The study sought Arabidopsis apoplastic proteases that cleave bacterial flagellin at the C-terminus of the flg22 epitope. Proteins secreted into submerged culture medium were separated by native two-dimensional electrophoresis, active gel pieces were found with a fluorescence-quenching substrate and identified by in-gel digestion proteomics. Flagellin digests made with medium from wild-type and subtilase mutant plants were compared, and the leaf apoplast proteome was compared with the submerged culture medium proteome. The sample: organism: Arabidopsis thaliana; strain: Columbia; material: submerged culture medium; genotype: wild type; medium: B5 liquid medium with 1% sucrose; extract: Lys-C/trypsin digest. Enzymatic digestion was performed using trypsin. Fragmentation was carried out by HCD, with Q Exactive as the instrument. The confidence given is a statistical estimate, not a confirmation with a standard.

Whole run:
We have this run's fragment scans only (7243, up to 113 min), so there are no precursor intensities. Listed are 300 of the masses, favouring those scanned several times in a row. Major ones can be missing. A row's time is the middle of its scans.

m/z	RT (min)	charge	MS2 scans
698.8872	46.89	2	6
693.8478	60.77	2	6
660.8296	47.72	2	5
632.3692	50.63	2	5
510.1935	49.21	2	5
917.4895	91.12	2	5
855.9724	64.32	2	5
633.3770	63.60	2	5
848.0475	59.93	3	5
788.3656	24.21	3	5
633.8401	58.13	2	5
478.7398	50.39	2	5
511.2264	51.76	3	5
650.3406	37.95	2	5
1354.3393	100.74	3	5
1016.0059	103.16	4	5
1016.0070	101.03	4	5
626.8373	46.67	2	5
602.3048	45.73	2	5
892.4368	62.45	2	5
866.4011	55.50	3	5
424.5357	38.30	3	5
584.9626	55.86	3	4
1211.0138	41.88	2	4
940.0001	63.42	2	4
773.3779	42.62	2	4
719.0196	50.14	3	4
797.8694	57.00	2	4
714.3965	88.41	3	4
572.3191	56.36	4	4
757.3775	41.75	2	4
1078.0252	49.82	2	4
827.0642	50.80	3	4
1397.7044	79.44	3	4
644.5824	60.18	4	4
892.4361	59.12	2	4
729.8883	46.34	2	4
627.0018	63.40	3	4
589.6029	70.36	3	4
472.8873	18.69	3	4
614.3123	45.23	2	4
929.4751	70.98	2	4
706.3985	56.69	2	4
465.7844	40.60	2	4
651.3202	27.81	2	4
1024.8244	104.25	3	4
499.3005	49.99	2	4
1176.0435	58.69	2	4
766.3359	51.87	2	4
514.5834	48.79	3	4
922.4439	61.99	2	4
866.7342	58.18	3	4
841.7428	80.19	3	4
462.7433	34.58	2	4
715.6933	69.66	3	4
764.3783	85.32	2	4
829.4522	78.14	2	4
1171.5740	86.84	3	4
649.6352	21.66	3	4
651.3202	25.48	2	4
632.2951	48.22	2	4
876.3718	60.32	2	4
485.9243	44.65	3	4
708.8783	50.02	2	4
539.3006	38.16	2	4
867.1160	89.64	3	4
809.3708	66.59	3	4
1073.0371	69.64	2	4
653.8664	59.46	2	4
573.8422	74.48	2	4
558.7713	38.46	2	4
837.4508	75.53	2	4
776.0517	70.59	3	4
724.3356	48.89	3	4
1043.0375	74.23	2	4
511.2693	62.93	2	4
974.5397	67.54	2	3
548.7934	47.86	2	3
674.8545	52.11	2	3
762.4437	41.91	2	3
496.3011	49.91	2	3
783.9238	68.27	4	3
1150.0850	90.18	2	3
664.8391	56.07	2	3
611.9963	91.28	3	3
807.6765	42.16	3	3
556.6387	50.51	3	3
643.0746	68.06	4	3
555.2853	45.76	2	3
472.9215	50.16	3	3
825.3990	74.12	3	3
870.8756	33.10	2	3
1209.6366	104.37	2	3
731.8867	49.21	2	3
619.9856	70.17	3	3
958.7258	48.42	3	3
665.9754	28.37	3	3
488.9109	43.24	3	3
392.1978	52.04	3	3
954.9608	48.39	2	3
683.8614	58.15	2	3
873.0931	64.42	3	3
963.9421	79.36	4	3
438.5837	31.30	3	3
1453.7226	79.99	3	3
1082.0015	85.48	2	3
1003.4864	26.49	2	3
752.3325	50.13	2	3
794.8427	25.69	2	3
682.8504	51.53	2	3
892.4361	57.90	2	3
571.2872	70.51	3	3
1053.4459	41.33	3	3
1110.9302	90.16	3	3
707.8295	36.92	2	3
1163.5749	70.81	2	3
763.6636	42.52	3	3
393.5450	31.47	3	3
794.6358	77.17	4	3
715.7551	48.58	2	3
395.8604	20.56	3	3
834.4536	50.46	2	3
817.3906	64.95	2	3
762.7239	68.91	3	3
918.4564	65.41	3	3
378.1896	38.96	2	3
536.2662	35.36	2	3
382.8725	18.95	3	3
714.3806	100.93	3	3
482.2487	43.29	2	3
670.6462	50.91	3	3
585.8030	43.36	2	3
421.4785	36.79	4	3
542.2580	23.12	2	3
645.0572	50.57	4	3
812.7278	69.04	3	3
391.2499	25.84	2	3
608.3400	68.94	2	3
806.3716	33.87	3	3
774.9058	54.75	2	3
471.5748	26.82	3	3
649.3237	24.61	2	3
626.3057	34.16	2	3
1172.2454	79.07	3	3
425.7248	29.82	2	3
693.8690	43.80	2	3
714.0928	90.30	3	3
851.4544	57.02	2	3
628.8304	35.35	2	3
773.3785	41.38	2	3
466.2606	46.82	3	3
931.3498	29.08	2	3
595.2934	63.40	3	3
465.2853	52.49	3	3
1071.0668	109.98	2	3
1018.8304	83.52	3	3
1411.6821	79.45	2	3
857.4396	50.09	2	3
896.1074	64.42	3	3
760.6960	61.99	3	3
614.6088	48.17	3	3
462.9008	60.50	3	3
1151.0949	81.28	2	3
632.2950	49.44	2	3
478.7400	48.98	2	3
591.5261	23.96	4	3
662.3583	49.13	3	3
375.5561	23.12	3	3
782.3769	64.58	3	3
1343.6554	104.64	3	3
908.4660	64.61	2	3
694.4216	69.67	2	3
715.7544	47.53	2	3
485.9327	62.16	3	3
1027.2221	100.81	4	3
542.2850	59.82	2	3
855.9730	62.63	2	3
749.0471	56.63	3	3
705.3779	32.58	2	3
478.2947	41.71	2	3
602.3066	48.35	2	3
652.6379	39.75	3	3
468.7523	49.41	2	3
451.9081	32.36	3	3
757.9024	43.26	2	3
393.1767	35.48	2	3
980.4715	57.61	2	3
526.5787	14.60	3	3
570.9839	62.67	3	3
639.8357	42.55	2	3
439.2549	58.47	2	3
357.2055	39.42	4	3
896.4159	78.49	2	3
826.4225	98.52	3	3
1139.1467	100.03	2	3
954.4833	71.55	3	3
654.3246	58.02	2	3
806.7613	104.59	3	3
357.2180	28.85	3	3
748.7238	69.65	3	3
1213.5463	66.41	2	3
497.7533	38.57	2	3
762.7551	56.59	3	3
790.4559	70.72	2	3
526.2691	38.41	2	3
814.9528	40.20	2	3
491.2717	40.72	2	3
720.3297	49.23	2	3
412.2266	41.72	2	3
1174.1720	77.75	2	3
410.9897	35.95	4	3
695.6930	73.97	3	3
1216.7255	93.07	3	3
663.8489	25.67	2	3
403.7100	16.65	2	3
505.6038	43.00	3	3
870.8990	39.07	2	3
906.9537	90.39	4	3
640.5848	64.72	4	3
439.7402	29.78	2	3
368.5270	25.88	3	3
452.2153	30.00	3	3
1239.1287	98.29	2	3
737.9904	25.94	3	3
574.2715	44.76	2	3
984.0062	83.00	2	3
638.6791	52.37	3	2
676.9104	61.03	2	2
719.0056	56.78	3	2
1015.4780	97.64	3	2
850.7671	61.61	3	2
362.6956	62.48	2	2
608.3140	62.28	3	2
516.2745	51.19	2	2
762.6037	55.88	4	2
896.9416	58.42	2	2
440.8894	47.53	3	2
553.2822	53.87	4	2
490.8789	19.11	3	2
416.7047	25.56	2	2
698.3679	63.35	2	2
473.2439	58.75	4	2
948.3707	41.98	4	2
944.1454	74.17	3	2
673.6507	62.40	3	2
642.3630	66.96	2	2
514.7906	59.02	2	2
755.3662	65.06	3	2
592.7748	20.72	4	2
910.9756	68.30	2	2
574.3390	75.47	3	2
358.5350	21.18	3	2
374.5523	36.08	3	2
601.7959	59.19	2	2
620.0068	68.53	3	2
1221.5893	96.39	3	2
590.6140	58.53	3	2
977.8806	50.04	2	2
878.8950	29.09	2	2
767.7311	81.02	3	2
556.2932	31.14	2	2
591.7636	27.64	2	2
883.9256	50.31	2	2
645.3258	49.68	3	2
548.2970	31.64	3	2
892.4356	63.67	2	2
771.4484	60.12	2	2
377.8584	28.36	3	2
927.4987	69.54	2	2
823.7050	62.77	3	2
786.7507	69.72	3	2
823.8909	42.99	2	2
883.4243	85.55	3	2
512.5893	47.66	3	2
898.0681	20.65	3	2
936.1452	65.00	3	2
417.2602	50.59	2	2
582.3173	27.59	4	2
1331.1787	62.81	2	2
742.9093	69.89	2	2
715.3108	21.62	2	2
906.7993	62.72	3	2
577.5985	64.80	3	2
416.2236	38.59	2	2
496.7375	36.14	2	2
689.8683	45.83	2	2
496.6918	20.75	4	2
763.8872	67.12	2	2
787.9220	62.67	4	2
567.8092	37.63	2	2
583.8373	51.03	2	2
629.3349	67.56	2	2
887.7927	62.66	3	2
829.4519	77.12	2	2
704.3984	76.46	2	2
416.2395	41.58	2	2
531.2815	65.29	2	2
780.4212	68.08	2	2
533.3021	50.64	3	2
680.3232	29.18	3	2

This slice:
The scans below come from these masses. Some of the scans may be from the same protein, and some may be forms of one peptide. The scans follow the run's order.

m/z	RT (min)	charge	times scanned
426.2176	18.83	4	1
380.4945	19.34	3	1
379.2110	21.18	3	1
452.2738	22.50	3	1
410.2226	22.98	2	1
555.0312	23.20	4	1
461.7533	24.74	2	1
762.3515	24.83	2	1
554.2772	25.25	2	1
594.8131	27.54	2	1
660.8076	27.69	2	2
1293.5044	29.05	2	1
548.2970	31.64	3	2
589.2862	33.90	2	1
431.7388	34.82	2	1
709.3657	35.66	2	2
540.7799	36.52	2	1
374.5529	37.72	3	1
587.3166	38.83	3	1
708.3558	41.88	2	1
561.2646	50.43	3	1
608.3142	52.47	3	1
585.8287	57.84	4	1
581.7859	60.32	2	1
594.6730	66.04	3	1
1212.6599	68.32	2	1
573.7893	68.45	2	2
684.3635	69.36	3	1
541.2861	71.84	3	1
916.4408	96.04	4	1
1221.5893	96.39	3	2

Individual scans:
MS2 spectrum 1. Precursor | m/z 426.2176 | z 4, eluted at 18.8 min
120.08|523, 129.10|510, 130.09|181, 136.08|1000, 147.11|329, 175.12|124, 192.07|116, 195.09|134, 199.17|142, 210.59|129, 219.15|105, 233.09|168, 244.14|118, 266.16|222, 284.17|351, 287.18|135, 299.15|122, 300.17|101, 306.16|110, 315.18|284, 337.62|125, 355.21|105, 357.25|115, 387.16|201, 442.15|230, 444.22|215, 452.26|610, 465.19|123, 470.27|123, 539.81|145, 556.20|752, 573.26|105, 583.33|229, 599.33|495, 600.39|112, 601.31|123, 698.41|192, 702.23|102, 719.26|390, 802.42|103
Hits:
* RSAEEAQKFEELHK, 99%
Labelled peaks: 147.11: y1 | 284.17: y2 | 802.42: y6 | 244.14: b2 | 315.18: b3 | 444.22: b4 | 573.26: b5 | 129.10: y1-H2O | 130.09: y1-NH3 | 266.16: y2-H2O | 287.18: a3 | 120.08: imm F

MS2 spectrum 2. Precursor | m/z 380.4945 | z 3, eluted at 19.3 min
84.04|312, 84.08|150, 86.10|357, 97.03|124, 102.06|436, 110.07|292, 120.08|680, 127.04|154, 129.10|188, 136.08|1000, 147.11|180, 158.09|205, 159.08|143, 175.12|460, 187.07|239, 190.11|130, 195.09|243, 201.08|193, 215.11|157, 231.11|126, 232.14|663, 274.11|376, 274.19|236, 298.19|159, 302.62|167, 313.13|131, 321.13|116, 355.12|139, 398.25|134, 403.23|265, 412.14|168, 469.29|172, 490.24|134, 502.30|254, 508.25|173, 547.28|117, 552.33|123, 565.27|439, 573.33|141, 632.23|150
Hits:
* GHC[Carbamidomethyl]GYGEFGR, 99%
Labelled peaks: 175.12: y1 | 232.14: y2 | 190.11: y3^2 | 508.25: y4 | 565.27: y5 | 195.09: b2 | 355.12: b3 | 412.14: b4 | 632.23: b6 | 158.09: y1-NH3 | 215.11: y2-NH3 | 490.24: y4-H2O | 159.08: internal-GE-CO | 187.07: internal-GE | 84.04: imm E-H2O | 102.06: imm E | 110.07: imm H | 120.08: imm F | 136.08: imm Y

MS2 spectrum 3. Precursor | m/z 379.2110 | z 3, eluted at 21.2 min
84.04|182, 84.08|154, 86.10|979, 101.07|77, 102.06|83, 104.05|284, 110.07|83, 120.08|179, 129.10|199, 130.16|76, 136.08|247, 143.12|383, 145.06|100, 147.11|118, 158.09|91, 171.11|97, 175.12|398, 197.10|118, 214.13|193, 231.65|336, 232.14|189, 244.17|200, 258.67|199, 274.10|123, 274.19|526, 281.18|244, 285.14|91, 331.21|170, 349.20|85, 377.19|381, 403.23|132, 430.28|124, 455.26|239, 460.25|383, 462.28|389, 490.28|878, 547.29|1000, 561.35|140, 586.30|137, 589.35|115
Hits:
* GRYLVSGEVR, 99%
Labelled peaks: 175.12: y1 | 274.19: y2 | 403.23: y3 | 460.25: y4 | 547.29: y5 | 214.13: b2 | 377.19: b3 | 490.28: b4 | 589.35: b5 | 158.09: y1-NH3 | 197.10: b2-NH3 | 349.20: a3 | 462.28: a4 | 561.35: a5 | 145.06: internal-SG | 274.10: internal-SGE | 84.04: imm E-H2O | 86.10: imm L/I | 102.06: imm E | 136.08: imm Y

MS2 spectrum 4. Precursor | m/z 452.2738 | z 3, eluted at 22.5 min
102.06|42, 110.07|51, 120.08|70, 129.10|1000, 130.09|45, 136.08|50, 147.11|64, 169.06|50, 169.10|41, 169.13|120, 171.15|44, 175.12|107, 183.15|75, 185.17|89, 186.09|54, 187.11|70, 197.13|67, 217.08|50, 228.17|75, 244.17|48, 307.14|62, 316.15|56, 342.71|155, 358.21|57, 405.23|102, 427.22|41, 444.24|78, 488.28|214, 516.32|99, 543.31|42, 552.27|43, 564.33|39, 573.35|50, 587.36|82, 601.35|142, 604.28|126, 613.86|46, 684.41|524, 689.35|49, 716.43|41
Hits:
* KVTDVKPVALER, 99%
Labelled peaks: 175.12: y1 | 488.28: y4 | 587.36: y5 | 684.41: y6 | 342.71: y6^2 | 564.33: y10^2 | 613.86: y11^2 | 228.17: b2 | 444.24: b4 | 543.31: b5 | 427.22: b4-NH3 | 316.15: internal-VTD | 102.06: imm E

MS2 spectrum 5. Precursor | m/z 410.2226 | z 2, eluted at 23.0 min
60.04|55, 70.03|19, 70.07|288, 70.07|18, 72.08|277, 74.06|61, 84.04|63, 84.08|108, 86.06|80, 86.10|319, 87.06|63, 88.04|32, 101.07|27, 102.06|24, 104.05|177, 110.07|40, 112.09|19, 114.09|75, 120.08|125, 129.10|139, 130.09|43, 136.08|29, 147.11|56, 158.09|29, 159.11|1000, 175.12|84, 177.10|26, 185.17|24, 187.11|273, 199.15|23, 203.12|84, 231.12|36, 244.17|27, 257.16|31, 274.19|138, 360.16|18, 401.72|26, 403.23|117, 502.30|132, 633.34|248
Hits:
* SVMVEVR, 99%
Labelled peaks: 175.12: y1 | 274.19: y2 | 403.23: y3 | 502.30: y4 | 633.34: y5 | 187.11: b2 | 158.09: y1-NH3 | 257.16: y2-NH3 | 60.04: a1 | 159.11: a2 | 203.12: internal-VM-CO | 231.12: internal-VM | 360.16: internal-MVE | 72.08: imm V | 84.04: imm E-H2O | 102.06: imm E | 104.05: imm M | 112.09: imm R-NH3

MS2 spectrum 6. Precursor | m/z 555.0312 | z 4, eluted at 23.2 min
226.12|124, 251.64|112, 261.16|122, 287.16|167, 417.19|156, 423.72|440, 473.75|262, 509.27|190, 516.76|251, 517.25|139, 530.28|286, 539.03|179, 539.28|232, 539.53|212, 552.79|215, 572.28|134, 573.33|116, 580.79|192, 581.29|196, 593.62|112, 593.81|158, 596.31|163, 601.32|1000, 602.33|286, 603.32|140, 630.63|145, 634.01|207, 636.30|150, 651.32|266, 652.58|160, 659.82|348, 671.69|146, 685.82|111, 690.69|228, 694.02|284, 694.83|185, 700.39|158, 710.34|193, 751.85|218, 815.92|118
Hits:
* M[Oxidation]GNLRPLTGTQGEIRQNC[Carbamidomethyl]R, 90%
Labelled peaks: 423.72: y6^2 | 516.76: y8^2 | 580.79: y9^2 | 659.82: y11^2 | 710.34: y12^2 | 671.69: y17^3 | 690.69: y18^3 | 572.28: y9-NH3^2 | 539.03: precursor-CH4SO^4 | 539.28: precursor-CH4SO^4 iso1 | 539.53: precursor-CH4SO^4 iso2 | 581.29: y9^2 iso1

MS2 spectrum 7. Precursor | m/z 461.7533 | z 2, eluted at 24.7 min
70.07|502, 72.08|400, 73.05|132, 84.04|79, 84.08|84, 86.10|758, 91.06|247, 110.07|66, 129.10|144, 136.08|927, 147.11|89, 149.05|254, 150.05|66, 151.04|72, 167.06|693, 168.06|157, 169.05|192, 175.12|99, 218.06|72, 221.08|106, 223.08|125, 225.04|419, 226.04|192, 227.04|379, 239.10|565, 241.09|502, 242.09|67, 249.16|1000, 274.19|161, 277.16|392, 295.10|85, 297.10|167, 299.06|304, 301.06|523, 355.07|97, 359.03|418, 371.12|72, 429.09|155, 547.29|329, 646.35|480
Against scan 3, the neutral mass is about 213.12 Da lighter. Recurring here: scan 3's y1, y2 and y5. Shifted by that mass: that scan's b4 to 277.16 (b2 here).
Hits:
* YLVSGEVR, 90%
Labelled peaks: 175.12: y1 | 274.19: y2 | 547.29: y5 | 646.35: y6 | 277.16: b2 | 249.16: a2 | 72.08: imm V | 84.04: imm E-H2O | 86.10: imm L/I | 136.08: imm Y

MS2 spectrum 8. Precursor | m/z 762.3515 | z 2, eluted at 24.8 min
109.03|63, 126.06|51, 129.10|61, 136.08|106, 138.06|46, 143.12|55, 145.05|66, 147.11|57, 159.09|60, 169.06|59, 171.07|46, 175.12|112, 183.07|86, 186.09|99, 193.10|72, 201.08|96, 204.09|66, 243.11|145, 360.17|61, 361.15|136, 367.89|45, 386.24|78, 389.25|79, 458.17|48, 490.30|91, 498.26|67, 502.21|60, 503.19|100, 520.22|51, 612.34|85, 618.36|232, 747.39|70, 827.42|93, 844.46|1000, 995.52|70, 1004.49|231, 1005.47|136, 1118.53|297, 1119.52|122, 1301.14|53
Hits:
* ANGYNC[Carbamidomethyl]PEGATTLR, 99%
Labelled peaks: 175.12: y1 | 389.25: y3 | 490.30: y4 | 618.36: y6 | 844.46: y8 | 1004.49: y9 | 1118.53: y10 | 186.09: b2 | 243.11: b3 | 520.22: b5 | 827.42: y8-NH3 | 169.06: b2-NH3 | 502.21: b5-H2O | 503.19: b5-NH3 | 136.08: imm Y

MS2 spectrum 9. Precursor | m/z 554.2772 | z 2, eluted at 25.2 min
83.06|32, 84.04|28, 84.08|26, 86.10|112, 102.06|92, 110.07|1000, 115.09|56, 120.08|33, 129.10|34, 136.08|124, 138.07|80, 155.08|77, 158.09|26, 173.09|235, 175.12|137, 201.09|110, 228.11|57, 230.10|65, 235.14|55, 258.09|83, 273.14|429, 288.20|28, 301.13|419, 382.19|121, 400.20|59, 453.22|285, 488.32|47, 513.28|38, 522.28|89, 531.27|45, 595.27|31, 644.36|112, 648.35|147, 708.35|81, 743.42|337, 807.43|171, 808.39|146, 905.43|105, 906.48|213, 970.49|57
Hits:
* HYVIC[Carbamidomethyl]M[Oxidation]LR, 99%
Labelled peaks: 175.12: y1 | 288.20: y2 | 595.27: y4 | 708.35: y5 | 807.43: y6 | 970.49: y7 | 301.13: b2 | 400.20: b3 | 513.28: b4 | 158.09: y1-NH3 | 531.27: y4-CH4SO | 644.36: y5-CH4SO | 743.42: y6-CH4SO | 382.19: b3-H2O | 273.14: a2 | 522.28: precursor-CH4SO^2 | 86.10: imm L/I | 110.07: imm H | 136.08: imm Y

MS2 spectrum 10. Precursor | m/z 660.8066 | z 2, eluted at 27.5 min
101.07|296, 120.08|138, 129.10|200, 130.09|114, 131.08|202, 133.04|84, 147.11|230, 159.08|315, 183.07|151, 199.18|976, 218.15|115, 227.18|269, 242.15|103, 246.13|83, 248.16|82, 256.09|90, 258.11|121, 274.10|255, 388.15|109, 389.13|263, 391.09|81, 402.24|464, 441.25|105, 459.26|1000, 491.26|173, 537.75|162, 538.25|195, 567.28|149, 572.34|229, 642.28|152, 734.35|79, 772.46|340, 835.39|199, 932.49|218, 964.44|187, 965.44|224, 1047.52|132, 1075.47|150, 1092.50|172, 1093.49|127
Hits:
* TGDDC[Carbamidomethyl]ISIGPGTK, 99%
Labelled peaks: 147.11: y1 | 248.16: y2 | 402.24: y4 | 459.26: y5 | 572.34: y6 | 772.46: y8 | 932.49: y9 | 1047.52: y10 | 159.08: b2 | 274.10: b3 | 389.13: b4 | 129.10: y1-H2O | 130.09: y1-NH3 | 441.25: y5-H2O | 256.09: b3-H2O | 131.08: a2 | 391.09: internal-DDC[Carbamidomethyl] | 133.04: imm C(cam)

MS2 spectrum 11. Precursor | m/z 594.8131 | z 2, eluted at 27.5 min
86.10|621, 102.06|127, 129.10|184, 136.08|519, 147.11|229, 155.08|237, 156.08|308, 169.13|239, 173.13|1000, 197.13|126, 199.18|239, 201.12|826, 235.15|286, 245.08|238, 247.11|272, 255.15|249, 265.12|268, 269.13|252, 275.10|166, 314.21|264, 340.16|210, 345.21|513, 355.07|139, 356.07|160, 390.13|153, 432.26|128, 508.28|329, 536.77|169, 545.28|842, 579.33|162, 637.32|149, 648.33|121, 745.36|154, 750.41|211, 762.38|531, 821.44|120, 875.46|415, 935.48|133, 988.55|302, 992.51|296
Hits:
* VPGNALEYPTK, 90%
Labelled peaks: 147.11: y1 | 345.21: y3 | 508.28: y4 | 637.32: y5 | 750.41: y6 | 821.44: y7 | 935.48: y8 | 992.51: y9 | 545.28: y10^2 | 197.13: b2 | 129.10: y1-H2O | 536.77: y10-NH3^2 | 169.13: a2 | 269.13: internal-PGN | 340.16: internal-PGNA | 86.10: imm L/I | 102.06: imm E | 136.08: imm Y

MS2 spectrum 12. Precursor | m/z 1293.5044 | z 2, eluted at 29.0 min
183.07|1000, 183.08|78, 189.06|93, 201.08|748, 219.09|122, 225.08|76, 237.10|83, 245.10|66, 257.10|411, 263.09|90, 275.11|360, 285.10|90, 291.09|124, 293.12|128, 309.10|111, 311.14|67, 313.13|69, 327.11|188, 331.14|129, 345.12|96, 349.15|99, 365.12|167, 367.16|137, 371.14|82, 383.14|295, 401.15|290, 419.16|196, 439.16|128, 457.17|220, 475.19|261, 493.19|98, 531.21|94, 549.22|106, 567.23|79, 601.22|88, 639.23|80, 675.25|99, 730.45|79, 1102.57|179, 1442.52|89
Hits: no reliable match

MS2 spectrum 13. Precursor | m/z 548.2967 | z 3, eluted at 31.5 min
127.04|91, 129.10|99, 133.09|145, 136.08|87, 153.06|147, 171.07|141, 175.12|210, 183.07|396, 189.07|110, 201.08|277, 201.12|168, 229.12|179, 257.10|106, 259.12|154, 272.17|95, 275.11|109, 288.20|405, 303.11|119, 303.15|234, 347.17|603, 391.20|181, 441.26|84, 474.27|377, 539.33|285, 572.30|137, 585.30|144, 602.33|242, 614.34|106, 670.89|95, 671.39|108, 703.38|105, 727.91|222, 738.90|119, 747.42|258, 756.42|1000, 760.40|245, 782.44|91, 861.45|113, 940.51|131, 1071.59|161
Hits:
* MGNLRPLTGTQGEIR, 99%
Labelled peaks: 175.12: y1 | 288.20: y2 | 474.27: y4 | 602.33: y5 | 703.38: y6 | 760.40: y7 | 861.45: y8 | 1071.59: y10 | 614.34: y11^2 | 670.89: y12^2 | 727.91: y13^2 | 756.42: y14^2 | 189.07: b2 | 303.11: b3 | 572.30: b5 | 782.44: b7 | 940.51: b9 | 747.42: y14-H2O^2 | 441.26: internal-GNLR | 671.39: y12^2 iso1

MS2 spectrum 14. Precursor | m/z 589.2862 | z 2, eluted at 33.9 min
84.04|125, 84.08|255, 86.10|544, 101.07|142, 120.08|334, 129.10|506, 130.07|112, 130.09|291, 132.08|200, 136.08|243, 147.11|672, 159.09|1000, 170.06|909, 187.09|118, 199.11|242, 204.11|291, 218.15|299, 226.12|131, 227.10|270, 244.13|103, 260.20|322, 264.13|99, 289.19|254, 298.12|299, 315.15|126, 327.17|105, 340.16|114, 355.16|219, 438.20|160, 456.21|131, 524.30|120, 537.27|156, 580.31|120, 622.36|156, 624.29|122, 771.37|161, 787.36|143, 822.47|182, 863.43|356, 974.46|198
Hits:
* WQSC[Carbamidomethyl]QLDIK, 90%
Labelled peaks: 147.11: y1 | 260.20: y2 | 863.43: y7 | 315.15: b2 | 129.10: y1-H2O | 130.09: y1-NH3 | 974.46: y8-NH3 | 298.12: b2-NH3 | 84.04: imm Q-NH3 | 84.08: imm K-NH3 | 86.10: imm L/I | 101.07: imm Q | 159.09: imm W

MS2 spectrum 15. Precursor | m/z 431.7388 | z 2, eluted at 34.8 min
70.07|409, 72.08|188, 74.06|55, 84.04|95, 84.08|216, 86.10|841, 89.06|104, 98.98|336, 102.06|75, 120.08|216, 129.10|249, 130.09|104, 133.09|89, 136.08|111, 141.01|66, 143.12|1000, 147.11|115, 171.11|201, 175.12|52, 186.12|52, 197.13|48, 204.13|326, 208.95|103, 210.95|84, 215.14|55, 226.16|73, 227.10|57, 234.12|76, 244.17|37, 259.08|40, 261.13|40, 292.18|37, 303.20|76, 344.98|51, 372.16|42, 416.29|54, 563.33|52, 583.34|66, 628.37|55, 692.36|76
Hits:
* GLEM[Oxidation]LVGK, 99%
Labelled peaks: 147.11: y1 | 204.13: y2 | 303.20: y3 | 416.29: y4 | 563.33: y5 | 692.36: y6 | 171.11: b2 | 129.10: y1-H2O | 130.09: y1-NH3 | 186.12: y2-H2O | 628.37: y6-CH4SO | 143.12: a2 | 261.13: internal-M[Oxidation]L | 72.08: imm V | 84.04: imm E-H2O | 84.08: imm K-NH3 | 86.10: imm L/I | 102.06: imm E

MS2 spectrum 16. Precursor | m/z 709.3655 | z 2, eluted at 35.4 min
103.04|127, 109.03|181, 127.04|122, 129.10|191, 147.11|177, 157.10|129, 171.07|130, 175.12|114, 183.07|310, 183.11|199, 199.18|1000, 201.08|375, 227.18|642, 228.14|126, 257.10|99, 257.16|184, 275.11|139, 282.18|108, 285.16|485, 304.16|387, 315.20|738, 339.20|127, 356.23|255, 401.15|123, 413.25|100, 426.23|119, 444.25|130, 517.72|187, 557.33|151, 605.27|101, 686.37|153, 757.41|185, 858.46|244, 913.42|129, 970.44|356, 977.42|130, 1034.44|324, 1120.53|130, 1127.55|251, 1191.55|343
Hits:
* LLADM[Oxidation]TAELEPAK, 99%
Labelled peaks: 147.11: y1 | 315.20: y3 | 444.25: y4 | 557.33: y5 | 686.37: y6 | 757.41: y7 | 858.46: y8 | 1120.53: y10 | 1191.55: y11 | 227.18: b2 | 129.10: y1-H2O | 426.23: y4-H2O | 1127.55: y11-CH4SO | 199.18: a2
Probably co-isolated: GAVGVGPM[Oxidation]QWDER (2+, m/z 709.33): 175.12: y1 | 228.14: b3 | 285.16: b4 | 304.16: y2 | 605.27: y4 | 977.42: y7 | 1034.44: y8

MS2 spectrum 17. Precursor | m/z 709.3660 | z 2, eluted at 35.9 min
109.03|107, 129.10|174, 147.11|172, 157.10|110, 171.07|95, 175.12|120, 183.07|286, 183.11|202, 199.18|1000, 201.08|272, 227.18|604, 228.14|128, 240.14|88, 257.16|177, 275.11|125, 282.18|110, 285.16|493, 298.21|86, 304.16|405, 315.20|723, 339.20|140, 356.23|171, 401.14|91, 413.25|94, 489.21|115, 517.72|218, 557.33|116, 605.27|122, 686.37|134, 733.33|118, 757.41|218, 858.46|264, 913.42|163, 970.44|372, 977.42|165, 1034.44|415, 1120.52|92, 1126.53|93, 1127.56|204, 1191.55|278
Same precursor as scan 16 and at about the same time. The peaks in common include that scan's y1, y3, y5, y6, y7, y8, y10 and y11.
Hits:
* LLADM[Oxidation]TAELEPAK, 99%
Labelled peaks: 147.11: y1 | 315.20: y3 | 557.33: y5 | 686.37: y6 | 757.41: y7 | 858.46: y8 | 1120.52: y10 | 1191.55: y11 | 227.18: b2 | 298.21: b3 | 129.10: y1-H2O | 1127.56: y11-CH4SO | 199.18: a2
Probably co-isolated: GAVGVGPM[Oxidation]QWDER (2+, m/z 709.33): 175.12: y1 | 228.14: b3 | 285.16: b4 | 304.16: y2 | 605.27: y4 | 733.33: y5 | 977.42: y7 | 1034.44: y8

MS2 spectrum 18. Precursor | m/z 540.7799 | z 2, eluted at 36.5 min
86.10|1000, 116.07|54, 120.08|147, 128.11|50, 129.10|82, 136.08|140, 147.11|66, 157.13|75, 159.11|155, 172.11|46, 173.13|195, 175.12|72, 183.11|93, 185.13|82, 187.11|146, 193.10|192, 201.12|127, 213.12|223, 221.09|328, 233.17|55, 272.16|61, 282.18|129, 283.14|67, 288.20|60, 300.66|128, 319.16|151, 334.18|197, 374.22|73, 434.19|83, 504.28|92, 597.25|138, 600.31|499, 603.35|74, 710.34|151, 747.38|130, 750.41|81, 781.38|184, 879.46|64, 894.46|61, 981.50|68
Hits:
* VSLALYDGDK, 99%
Labelled peaks: 147.11: y1 | 319.16: y3 | 434.19: y4 | 597.25: y5 | 710.34: y6 | 781.38: y7 | 894.46: y8 | 981.50: y9 | 187.11: b2 | 129.10: y1-H2O | 282.18: b3-H2O | 159.11: a2 | 157.13: internal-LA-CO | 173.13: internal-SL-CO | 183.11: internal-SL-H2O | 185.13: internal-LA | 201.12: internal-SL | 272.16: internal-SLA | 86.10: imm L/I | 136.08: imm Y

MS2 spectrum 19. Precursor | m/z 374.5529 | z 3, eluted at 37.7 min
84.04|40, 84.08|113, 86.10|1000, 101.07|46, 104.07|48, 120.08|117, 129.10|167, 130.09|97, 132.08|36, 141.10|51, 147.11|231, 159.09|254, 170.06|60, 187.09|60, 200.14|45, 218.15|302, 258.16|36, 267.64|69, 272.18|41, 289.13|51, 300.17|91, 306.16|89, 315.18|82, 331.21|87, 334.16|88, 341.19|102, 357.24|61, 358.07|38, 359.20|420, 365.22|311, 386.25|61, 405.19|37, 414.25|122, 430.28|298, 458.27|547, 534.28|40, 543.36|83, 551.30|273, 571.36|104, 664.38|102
Hits:
* RTTVLWFAK, 99%
Labelled peaks: 147.11: y1 | 218.15: y2 | 365.22: y3 | 551.30: y4 | 664.38: y5 | 258.16: b2 | 359.20: b3 | 458.27: b4 | 571.36: b5 | 129.10: y1-H2O | 130.09: y1-NH3 | 200.14: y2-H2O | 534.28: y4-NH3 | 267.64: y4-NH3^2 | 341.19: b3-H2O | 331.21: a3 | 430.28: a4 | 543.36: a5 | 272.18: internal-LW-CO | 300.17: internal-LW | 306.16: internal-WF-CO | 334.16: internal-WF | 405.19: internal-WFA | 84.08: imm K-NH3 | 86.10: imm L/I | 120.08: imm F | 159.09: imm W

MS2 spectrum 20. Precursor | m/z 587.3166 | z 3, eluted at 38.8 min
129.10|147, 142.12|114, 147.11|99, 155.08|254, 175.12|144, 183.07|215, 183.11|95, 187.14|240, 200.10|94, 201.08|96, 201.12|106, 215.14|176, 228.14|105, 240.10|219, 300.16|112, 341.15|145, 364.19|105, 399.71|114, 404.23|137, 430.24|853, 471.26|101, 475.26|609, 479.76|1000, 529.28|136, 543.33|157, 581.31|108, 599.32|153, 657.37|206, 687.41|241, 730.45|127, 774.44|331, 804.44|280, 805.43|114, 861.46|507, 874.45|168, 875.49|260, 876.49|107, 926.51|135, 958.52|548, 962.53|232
Hits: not identified
Part of the spectrum fits: ITPGFNLPASR (2+, m/z 586.83): 175.12: y1 | 215.14: b2 | 430.24: y4 | 543.33: y5 | 657.37: y6 | 804.44: y7 | 861.46: y8

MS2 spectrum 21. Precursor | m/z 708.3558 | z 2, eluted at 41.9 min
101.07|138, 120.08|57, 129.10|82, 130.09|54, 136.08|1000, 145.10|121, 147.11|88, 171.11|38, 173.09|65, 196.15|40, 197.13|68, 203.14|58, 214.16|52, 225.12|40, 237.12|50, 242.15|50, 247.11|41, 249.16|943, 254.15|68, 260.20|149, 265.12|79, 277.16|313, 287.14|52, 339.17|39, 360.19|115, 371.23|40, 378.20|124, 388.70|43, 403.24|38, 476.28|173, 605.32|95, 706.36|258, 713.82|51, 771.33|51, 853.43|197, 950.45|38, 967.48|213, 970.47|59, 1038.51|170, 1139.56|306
Hits:
* LYTANFTESELK, 99%
Labelled peaks: 147.11: y1 | 260.20: y2 | 476.28: y4 | 605.32: y5 | 706.36: y6 | 853.43: y7 | 967.48: y8 | 1038.51: y9 | 1139.56: y10 | 277.16: b2 | 378.20: b3 | 129.10: y1-H2O | 130.09: y1-NH3 | 371.23: y3-H2O | 950.45: y8-NH3 | 360.19: b3-H2O | 249.16: a2 | 145.10: internal-TA-CO | 173.09: internal-TA | 237.12: internal-YT-CO | 247.11: internal-YT-H2O | 265.12: internal-YT | 287.14: internal-TAN | 120.08: imm F | 136.08: imm Y

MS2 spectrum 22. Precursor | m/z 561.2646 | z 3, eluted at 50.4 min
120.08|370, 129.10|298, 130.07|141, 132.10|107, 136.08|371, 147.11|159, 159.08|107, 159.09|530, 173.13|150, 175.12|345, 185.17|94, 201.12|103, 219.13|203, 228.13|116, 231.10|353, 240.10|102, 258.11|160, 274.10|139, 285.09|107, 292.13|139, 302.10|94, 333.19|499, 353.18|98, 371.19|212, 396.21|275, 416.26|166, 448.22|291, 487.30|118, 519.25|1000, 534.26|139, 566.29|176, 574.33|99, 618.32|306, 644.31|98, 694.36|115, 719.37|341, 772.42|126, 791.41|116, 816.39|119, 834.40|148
Hits:
* QELYQWDTVADSAR, 99%
Labelled peaks: 175.12: y1 | 333.19: y3 | 448.22: y4 | 519.25: y5 | 618.32: y6 | 719.37: y7 | 834.40: y8 | 258.11: b2 | 371.19: b3 | 534.26: b4 | 816.39: y8-H2O | 240.10: b2-H2O | 353.18: b3-H2O | 644.31: b5-H2O | 159.08: internal-SA | 173.13: internal-TV-CO | 201.12: internal-TV | 274.10: internal-ADS | 292.13: internal-YQ | 136.08: imm Y | 159.09: imm W

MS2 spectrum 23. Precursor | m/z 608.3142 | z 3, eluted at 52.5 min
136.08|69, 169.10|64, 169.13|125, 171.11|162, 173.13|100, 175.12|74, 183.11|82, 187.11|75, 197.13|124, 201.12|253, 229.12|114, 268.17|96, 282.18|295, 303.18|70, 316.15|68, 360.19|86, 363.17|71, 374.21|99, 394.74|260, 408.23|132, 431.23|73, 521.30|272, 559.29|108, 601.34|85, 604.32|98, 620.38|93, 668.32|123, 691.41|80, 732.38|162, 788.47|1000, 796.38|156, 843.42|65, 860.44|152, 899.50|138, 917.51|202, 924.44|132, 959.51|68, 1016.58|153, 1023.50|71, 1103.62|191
Hits:
* LGAPVYAQVQQM[Oxidation]FAQR, 99%
Labelled peaks: 175.12: y1 | 303.18: y2 | 374.21: y3 | 668.32: y5 | 796.38: y6 | 924.44: y7 | 1023.50: y8 | 171.11: b2 | 601.34: b6 | 899.50: b9 | 604.32: y5-CH4SO | 732.38: y6-CH4SO | 860.44: y7-CH4SO | 959.51: y8-CH4SO | 268.17: internal-APV | 360.19: internal-PVY | 363.17: internal-YAQ | 431.23: internal-APVY | 559.29: internal-PVYAQ | 136.08: imm Y
Probably co-isolated: ISVEPAVLNFK (2+, m/z 608.85): 201.12: b2 | 408.23: y3 | 620.38: y5 | 691.41: y6 | 788.47: y7 | 917.51: y8 | 1016.58: y9 | 1103.62: y10

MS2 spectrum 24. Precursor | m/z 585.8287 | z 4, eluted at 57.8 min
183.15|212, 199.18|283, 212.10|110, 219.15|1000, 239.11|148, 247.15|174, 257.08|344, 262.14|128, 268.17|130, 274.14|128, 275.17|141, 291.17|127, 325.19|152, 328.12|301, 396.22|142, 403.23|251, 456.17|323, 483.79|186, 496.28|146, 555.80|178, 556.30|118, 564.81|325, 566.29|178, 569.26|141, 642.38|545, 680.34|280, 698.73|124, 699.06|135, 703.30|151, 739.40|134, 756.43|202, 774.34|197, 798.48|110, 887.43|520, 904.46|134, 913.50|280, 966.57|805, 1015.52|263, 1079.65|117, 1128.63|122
Hits:
* FVTGTDRGDAIKLPLNPGILDK, 90%
Labelled peaks: 262.14: y2 | 642.38: y6 | 756.43: y7 | 966.57: y9 | 483.79: y9^2 | 1079.65: y10 | 698.73: y20^3 | 247.15: b2 | 739.40: y7-NH3 | 219.15: a2 | 325.19: internal-PLN | 496.28: internal-PGILD
Probably co-isolated: GPIQITWNYNYGAAGK (3+, m/z 584.96): 268.17: b3 | 275.17: y3 | 396.22: b4 | 403.23: y5 | 566.29: y6 | 680.34: y7

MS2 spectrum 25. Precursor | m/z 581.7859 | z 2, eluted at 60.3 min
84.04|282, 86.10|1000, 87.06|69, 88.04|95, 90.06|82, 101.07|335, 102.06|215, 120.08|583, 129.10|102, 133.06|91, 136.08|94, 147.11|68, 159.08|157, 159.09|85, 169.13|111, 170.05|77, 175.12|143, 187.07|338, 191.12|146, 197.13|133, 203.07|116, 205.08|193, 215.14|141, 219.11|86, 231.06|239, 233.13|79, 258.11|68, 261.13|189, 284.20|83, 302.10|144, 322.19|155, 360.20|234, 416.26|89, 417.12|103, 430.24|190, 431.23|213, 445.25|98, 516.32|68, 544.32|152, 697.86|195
Hits:
* M[Oxidation]LVALLGEDDA, 99%
Labelled peaks: 90.06: y1 | 205.08: y2 | 261.13: b2 | 360.20: b3 | 431.23: b4 | 544.32: b5 | 187.07: y2-H2O | 302.10: y3-H2O | 197.13: b2-CH4SO | 233.13: a2 | 516.32: a5 | 284.20: internal-LVA | 417.12: internal-GEDD | 84.04: imm E-H2O | 86.10: imm L/I | 88.04: imm D | 102.06: imm E

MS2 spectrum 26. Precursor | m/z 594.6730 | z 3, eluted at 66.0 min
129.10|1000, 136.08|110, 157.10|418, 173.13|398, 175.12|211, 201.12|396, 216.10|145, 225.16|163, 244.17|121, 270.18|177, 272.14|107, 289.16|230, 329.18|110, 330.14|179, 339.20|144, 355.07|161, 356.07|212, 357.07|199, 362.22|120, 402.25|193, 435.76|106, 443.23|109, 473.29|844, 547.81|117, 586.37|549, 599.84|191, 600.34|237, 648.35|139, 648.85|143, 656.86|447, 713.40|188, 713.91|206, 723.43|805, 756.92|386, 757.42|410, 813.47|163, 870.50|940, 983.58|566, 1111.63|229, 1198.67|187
Hits:
* GVLSLNSQLFHIAINR, 99%
Labelled peaks: 175.12: y1 | 289.16: y2 | 402.25: y3 | 473.29: y4 | 586.37: y5 | 723.43: y6 | 362.22: y6^2 | 870.50: y7 | 435.76: y7^2 | 983.58: y8 | 1111.63: y9 | 1198.67: y10 | 599.84: y10^2 | 656.86: y11^2 | 713.40: y12^2 | 756.92: y13^2 | 813.47: y14^2 | 157.10: b2 | 270.18: b3 | 272.14: y2-NH3 | 547.81: y9-NH3^2 | 648.35: y11-NH3^2 | 339.20: b4-H2O | 129.10: a2 | 173.13: internal-LS-CO | 201.12: internal-LS | 216.10: internal-SQ | 329.18: internal-SQL | 330.14: internal-NSQ | 443.23: internal-LNSQ | 600.34: y10^2 iso1 | 648.85: y11-NH3^2 iso1 | 713.91: y12^2 iso1 | 757.42: y13^2 iso1

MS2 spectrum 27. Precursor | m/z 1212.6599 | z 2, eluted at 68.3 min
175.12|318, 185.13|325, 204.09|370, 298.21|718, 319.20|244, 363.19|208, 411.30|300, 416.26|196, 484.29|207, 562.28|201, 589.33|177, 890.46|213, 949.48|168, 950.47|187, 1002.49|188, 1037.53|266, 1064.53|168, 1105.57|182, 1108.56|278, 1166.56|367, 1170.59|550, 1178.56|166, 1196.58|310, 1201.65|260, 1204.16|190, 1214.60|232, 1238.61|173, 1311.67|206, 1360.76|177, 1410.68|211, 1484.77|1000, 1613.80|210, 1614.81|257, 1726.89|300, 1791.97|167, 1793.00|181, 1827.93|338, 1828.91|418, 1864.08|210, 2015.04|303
Hits:
* AILLWTLEPGERDALLANEATK, 99%
Labelled peaks: 319.20: y3 | 562.28: y5 | 1201.65: y11 | 1484.77: y14 | 1613.80: y15 | 1726.89: y16 | 1827.93: y17 | 185.13: b2 | 298.21: b3 | 411.30: b4 | 1791.97: b16 | 1204.16: precursor-NH3^2 | 1614.81: y15 iso1

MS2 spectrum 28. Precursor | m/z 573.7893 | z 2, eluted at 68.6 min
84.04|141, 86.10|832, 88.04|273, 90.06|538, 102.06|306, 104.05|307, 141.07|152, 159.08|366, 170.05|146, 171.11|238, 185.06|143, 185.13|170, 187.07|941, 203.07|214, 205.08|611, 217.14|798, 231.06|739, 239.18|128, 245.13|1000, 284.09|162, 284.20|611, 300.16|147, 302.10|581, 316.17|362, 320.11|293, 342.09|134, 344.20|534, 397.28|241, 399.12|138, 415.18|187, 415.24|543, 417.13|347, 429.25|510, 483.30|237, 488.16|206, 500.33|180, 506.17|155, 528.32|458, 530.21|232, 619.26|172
Against scan 25, the neutral mass is about 15.99 Da lighter. Shared peaks include that scan's y1 and y2. Moved by the same mass: scan 25's b2 to 245.13, b3 to 344.20, b4 to 415.24, b5 to 528.32.
Hits:
* MLVALLGEDDA, 99%
Labelled peaks: 90.06: y1 | 205.08: y2 | 320.11: y3 | 506.17: y5 | 619.26: y6 | 245.13: b2 | 344.20: b3 | 415.24: b4 | 528.32: b5 | 187.07: y2-H2O | 302.10: y3-H2O | 488.16: y5-H2O | 217.14: a2 | 500.33: a5 | 171.11: internal-VA | 185.13: internal-AL | 203.07: internal-DD-CO | 231.06: internal-DD | 284.20: internal-LVA | 300.16: internal-LGE | 397.28: internal-LVAL | 415.18: internal-LGED | 417.13: internal-GEDD | 84.04: imm E-H2O | 86.10: imm L/I | 88.04: imm D | 102.06: imm E | 104.05: imm M

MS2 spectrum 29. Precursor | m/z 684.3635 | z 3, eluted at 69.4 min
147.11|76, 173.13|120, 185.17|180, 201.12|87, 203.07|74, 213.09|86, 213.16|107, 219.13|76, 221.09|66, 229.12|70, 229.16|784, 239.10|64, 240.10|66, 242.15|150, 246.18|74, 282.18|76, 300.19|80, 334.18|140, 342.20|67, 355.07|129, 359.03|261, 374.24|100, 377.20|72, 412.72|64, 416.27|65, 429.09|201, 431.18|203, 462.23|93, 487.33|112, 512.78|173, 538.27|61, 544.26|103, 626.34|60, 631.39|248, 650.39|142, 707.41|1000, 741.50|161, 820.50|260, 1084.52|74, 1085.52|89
Hits:
* LVSIEESPDGGFIGYLQVK, 99%
Labelled peaks: 147.11: y1 | 246.18: y2 | 374.24: y3 | 487.33: y4 | 650.39: y5 | 707.41: y6 | 820.50: y7 | 213.16: b2 | 300.19: b3 | 1084.52: b11 | 229.16: y2-NH3 | 282.18: b3-H2O | 185.17: a2 | 173.13: internal-SI-CO | 201.12: internal-SI | 213.09: internal-PD | 221.09: internal-GY | 242.15: internal-LQ | 334.18: internal-IGY | 462.23: internal-GYLQ | 1085.52: b11 iso1

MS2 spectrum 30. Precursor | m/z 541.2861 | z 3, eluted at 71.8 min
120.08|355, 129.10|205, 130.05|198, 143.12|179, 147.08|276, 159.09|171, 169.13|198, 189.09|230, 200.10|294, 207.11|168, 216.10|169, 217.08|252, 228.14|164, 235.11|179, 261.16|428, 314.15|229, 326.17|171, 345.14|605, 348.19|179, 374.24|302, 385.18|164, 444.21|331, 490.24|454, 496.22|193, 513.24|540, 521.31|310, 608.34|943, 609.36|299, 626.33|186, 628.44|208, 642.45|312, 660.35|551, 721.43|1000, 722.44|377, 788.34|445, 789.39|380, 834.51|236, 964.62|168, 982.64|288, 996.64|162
Hits:
* SEQVSQEILSFLNK, 99%
Labelled peaks: 261.16: y2 | 374.24: y3 | 521.31: y4 | 608.34: y5 | 721.43: y6 | 834.51: y7 | 217.08: b2 | 345.14: b3 | 444.21: b4 | 788.34: b7 | 129.10: y1-H2O | 189.09: a2 | 207.11: internal-SF-CO | 216.10: internal-SQ | 228.14: internal-QV | 235.11: internal-SF | 348.19: internal-LSF | 120.08: imm F

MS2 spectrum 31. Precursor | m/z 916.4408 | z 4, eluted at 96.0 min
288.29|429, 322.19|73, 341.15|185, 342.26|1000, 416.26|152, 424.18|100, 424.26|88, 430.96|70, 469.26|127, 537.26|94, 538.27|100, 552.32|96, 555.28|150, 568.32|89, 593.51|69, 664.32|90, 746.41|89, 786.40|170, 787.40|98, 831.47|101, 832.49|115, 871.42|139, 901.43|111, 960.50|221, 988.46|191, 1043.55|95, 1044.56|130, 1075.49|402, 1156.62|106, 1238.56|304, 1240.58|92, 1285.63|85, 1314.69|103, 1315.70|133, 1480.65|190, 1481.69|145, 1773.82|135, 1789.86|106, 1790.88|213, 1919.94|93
Hits:
* GLIQSDQELFSTPGADTIPLVNQYSSDMSVFFR, 90%
Labelled peaks: 322.19: y2 | 469.26: y3 | 568.32: y4 | 786.40: y6 | 901.43: y7 | 988.46: y8 | 1075.49: y9 | 1238.56: y10 | 1480.65: y12 | 1789.86: y15 | 871.42: b8 | 341.15: internal-PGAD | 552.32: internal-PLVNQ | 555.28: internal-PGADTI

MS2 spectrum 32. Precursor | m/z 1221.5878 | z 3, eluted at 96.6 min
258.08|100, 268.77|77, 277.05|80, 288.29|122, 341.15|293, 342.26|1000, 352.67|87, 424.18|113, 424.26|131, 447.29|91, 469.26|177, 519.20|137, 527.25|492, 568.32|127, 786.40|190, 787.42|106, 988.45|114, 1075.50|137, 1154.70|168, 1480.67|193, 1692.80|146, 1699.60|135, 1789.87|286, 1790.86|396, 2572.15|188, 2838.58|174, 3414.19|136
The same neutral mass as scan 31, in a different charge state. Shared peaks include that scan's y3, y4, y6, y8, y9, y12 and y15.
Hits:
* GLIQSDQELFSTPGADTIPLVNQYSSDMSVFFR, 90%
Labelled peaks: 469.26: y3 | 568.32: y4 | 786.40: y6 | 988.45: y8 | 1075.50: y9 | 1480.67: y12 | 1692.80: y14 | 1789.87: y15 | 341.15: internal-PGAD | 424.26: internal-PLVN | 1790.86: y15 iso1

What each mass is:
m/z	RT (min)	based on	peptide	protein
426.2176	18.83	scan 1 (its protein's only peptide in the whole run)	RSAEEAQKFEELHK	WIT1/2 N-terminal helical bundle domain-containing protein (A0A178VW20) (rests on one peptide)
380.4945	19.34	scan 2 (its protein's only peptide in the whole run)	GHC[Carbamidomethyl]GYGEFGR	EXLB1 (rests on one peptide)
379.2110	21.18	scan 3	GRYLVSGEVR	Pectin lyase-like superfamily protein (A0MEE3)
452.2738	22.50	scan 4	KVTDVKPVALER	algF
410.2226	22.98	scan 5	SVMVEVR	XYL1
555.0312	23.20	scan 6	M[Oxidation]GNLRPLTGTQGEIRQNC[Carbamidomethyl]R	PER22
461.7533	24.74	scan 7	YLVSGEVR	Pectin lyase-like superfamily protein (A0MEE3)
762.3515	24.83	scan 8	ANGYNC[Carbamidomethyl]PEGATTLR	Pectin lyase-like superfamily protein (A0MEE3)
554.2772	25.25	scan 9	HYVIC[Carbamidomethyl]M[Oxidation]LR	Uncharacterized protein (Q88B52)
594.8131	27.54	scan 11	VPGNALEYPTK	Uncharacterized protein (Q88B52)
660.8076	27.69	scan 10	TGDDC[Carbamidomethyl]ISIGPGTK	Pectin lyase-like superfamily protein (A0MEE3)
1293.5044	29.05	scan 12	not assigned	-
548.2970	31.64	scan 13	MGNLRPLTGTQGEIR	PER22
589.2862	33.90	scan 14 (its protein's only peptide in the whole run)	WQSC[Carbamidomethyl]QLDIK	PAE8 (rests on one peptide)
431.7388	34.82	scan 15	GLEM[Oxidation]LVGK	XYL1 (or a close relative)
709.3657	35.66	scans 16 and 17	LLADM[Oxidation]TAELEPAK	DUF2059 domain-containing protein (Q885U9)
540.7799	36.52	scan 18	VSLALYDGDK	algF
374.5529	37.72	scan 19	RTTVLWFAK	DUF3108 domain-containing protein (Q885Y3)
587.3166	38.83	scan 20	not assigned	-
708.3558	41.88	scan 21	LYTANFTESELK	DUF2059 domain-containing protein (Q885U9)
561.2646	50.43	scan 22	QELYQWDTVADSAR	XYL1
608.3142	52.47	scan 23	LGAPVYAQVQQM[Oxidation]FAQR	DUF2059 domain-containing protein (Q885U9)
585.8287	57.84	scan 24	FVTGTDRGDAIKLPLNPGILDK	DUF3108 domain-containing protein (Q885Y3)
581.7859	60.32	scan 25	M[Oxidation]LVALLGEDDA	ANN1
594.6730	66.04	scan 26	GVLSLNSQLFHIAINR	Pectin lyase-like superfamily protein (A0MEE3)
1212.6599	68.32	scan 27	AILLWTLEPGERDALLANEATK	ANN1
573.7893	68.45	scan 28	MLVALLGEDDA	ANN1
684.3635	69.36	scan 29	LVSIEESPDGGFIGYLQVK	XYL1
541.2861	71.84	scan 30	SEQVSQEILSFLNK	soluble epoxide hydrolase (A0A7G2ERS0)
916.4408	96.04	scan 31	GLIQSDQELFSTPGADTIPLVNQYSSDMSVFFR	PER22
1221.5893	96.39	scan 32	GLIQSDQELFSTPGADTIPLVNQYSSDMSVFFR	PER22

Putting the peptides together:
- Scans 3, 7, 8, 10 and 26: 5 peptides of Pectin lyase-like superfamily protein (A0MEE3, Arabidopsis thaliana). These scans cover residues 71-80, 142-155, 166-181 and 221-233 of its 398 residues.
- Scans 4 and 18: 2 peptides of Alginate biosynthesis protein AlgF (algF, Q887Q8, Pseudomonas syringae). These scans cover residues 174-195 of its 222 residues.
- Scans 5, 15, 22 and 29: 4 peptides of Alpha-xylosidase 1 (XYL1, Q9S7Y7, Arabidopsis thaliana). These scans cover residues 37-55, 629-642 and 890-904 of its 915 residues. 1 of the peptides could also come from a close relative.
- Scans 6, 13, 31 and 32: 3 peptides of Peroxidase 22 (PER22, P24102, Arabidopsis thaliana). These scans cover residues 271-303 and 312-330 of its 349 residues.
- Scans 9 and 11: 2 peptides of Uncharacterized protein (PSPTO_0167, Q88B52, Pseudomonas syringae). These scans cover residues 67-77 and 114-121 of its 140 residues.
- Scans 16, 17, 21 and 23: 3 peptides of DUF2059 domain-containing protein (PSPTO_1732, Q885U9, Pseudomonas syringae). These scans cover residues 43-58, 99-110 and 153-165 of its 175 residues.
- Scans 19 and 24: 2 peptides of DUF3108 domain-containing protein (PSPTO_1698, Q885Y3, Pseudomonas syringae). These scans cover residues 108-129 and 193-201 of its 237 residues.
- Scans 25, 27 and 28: 2 peptides of Annexin D1 (ANN1, Q9SYT0, Arabidopsis thaliana). These scans cover residues 76-97 and 307-317 of its 317 residues.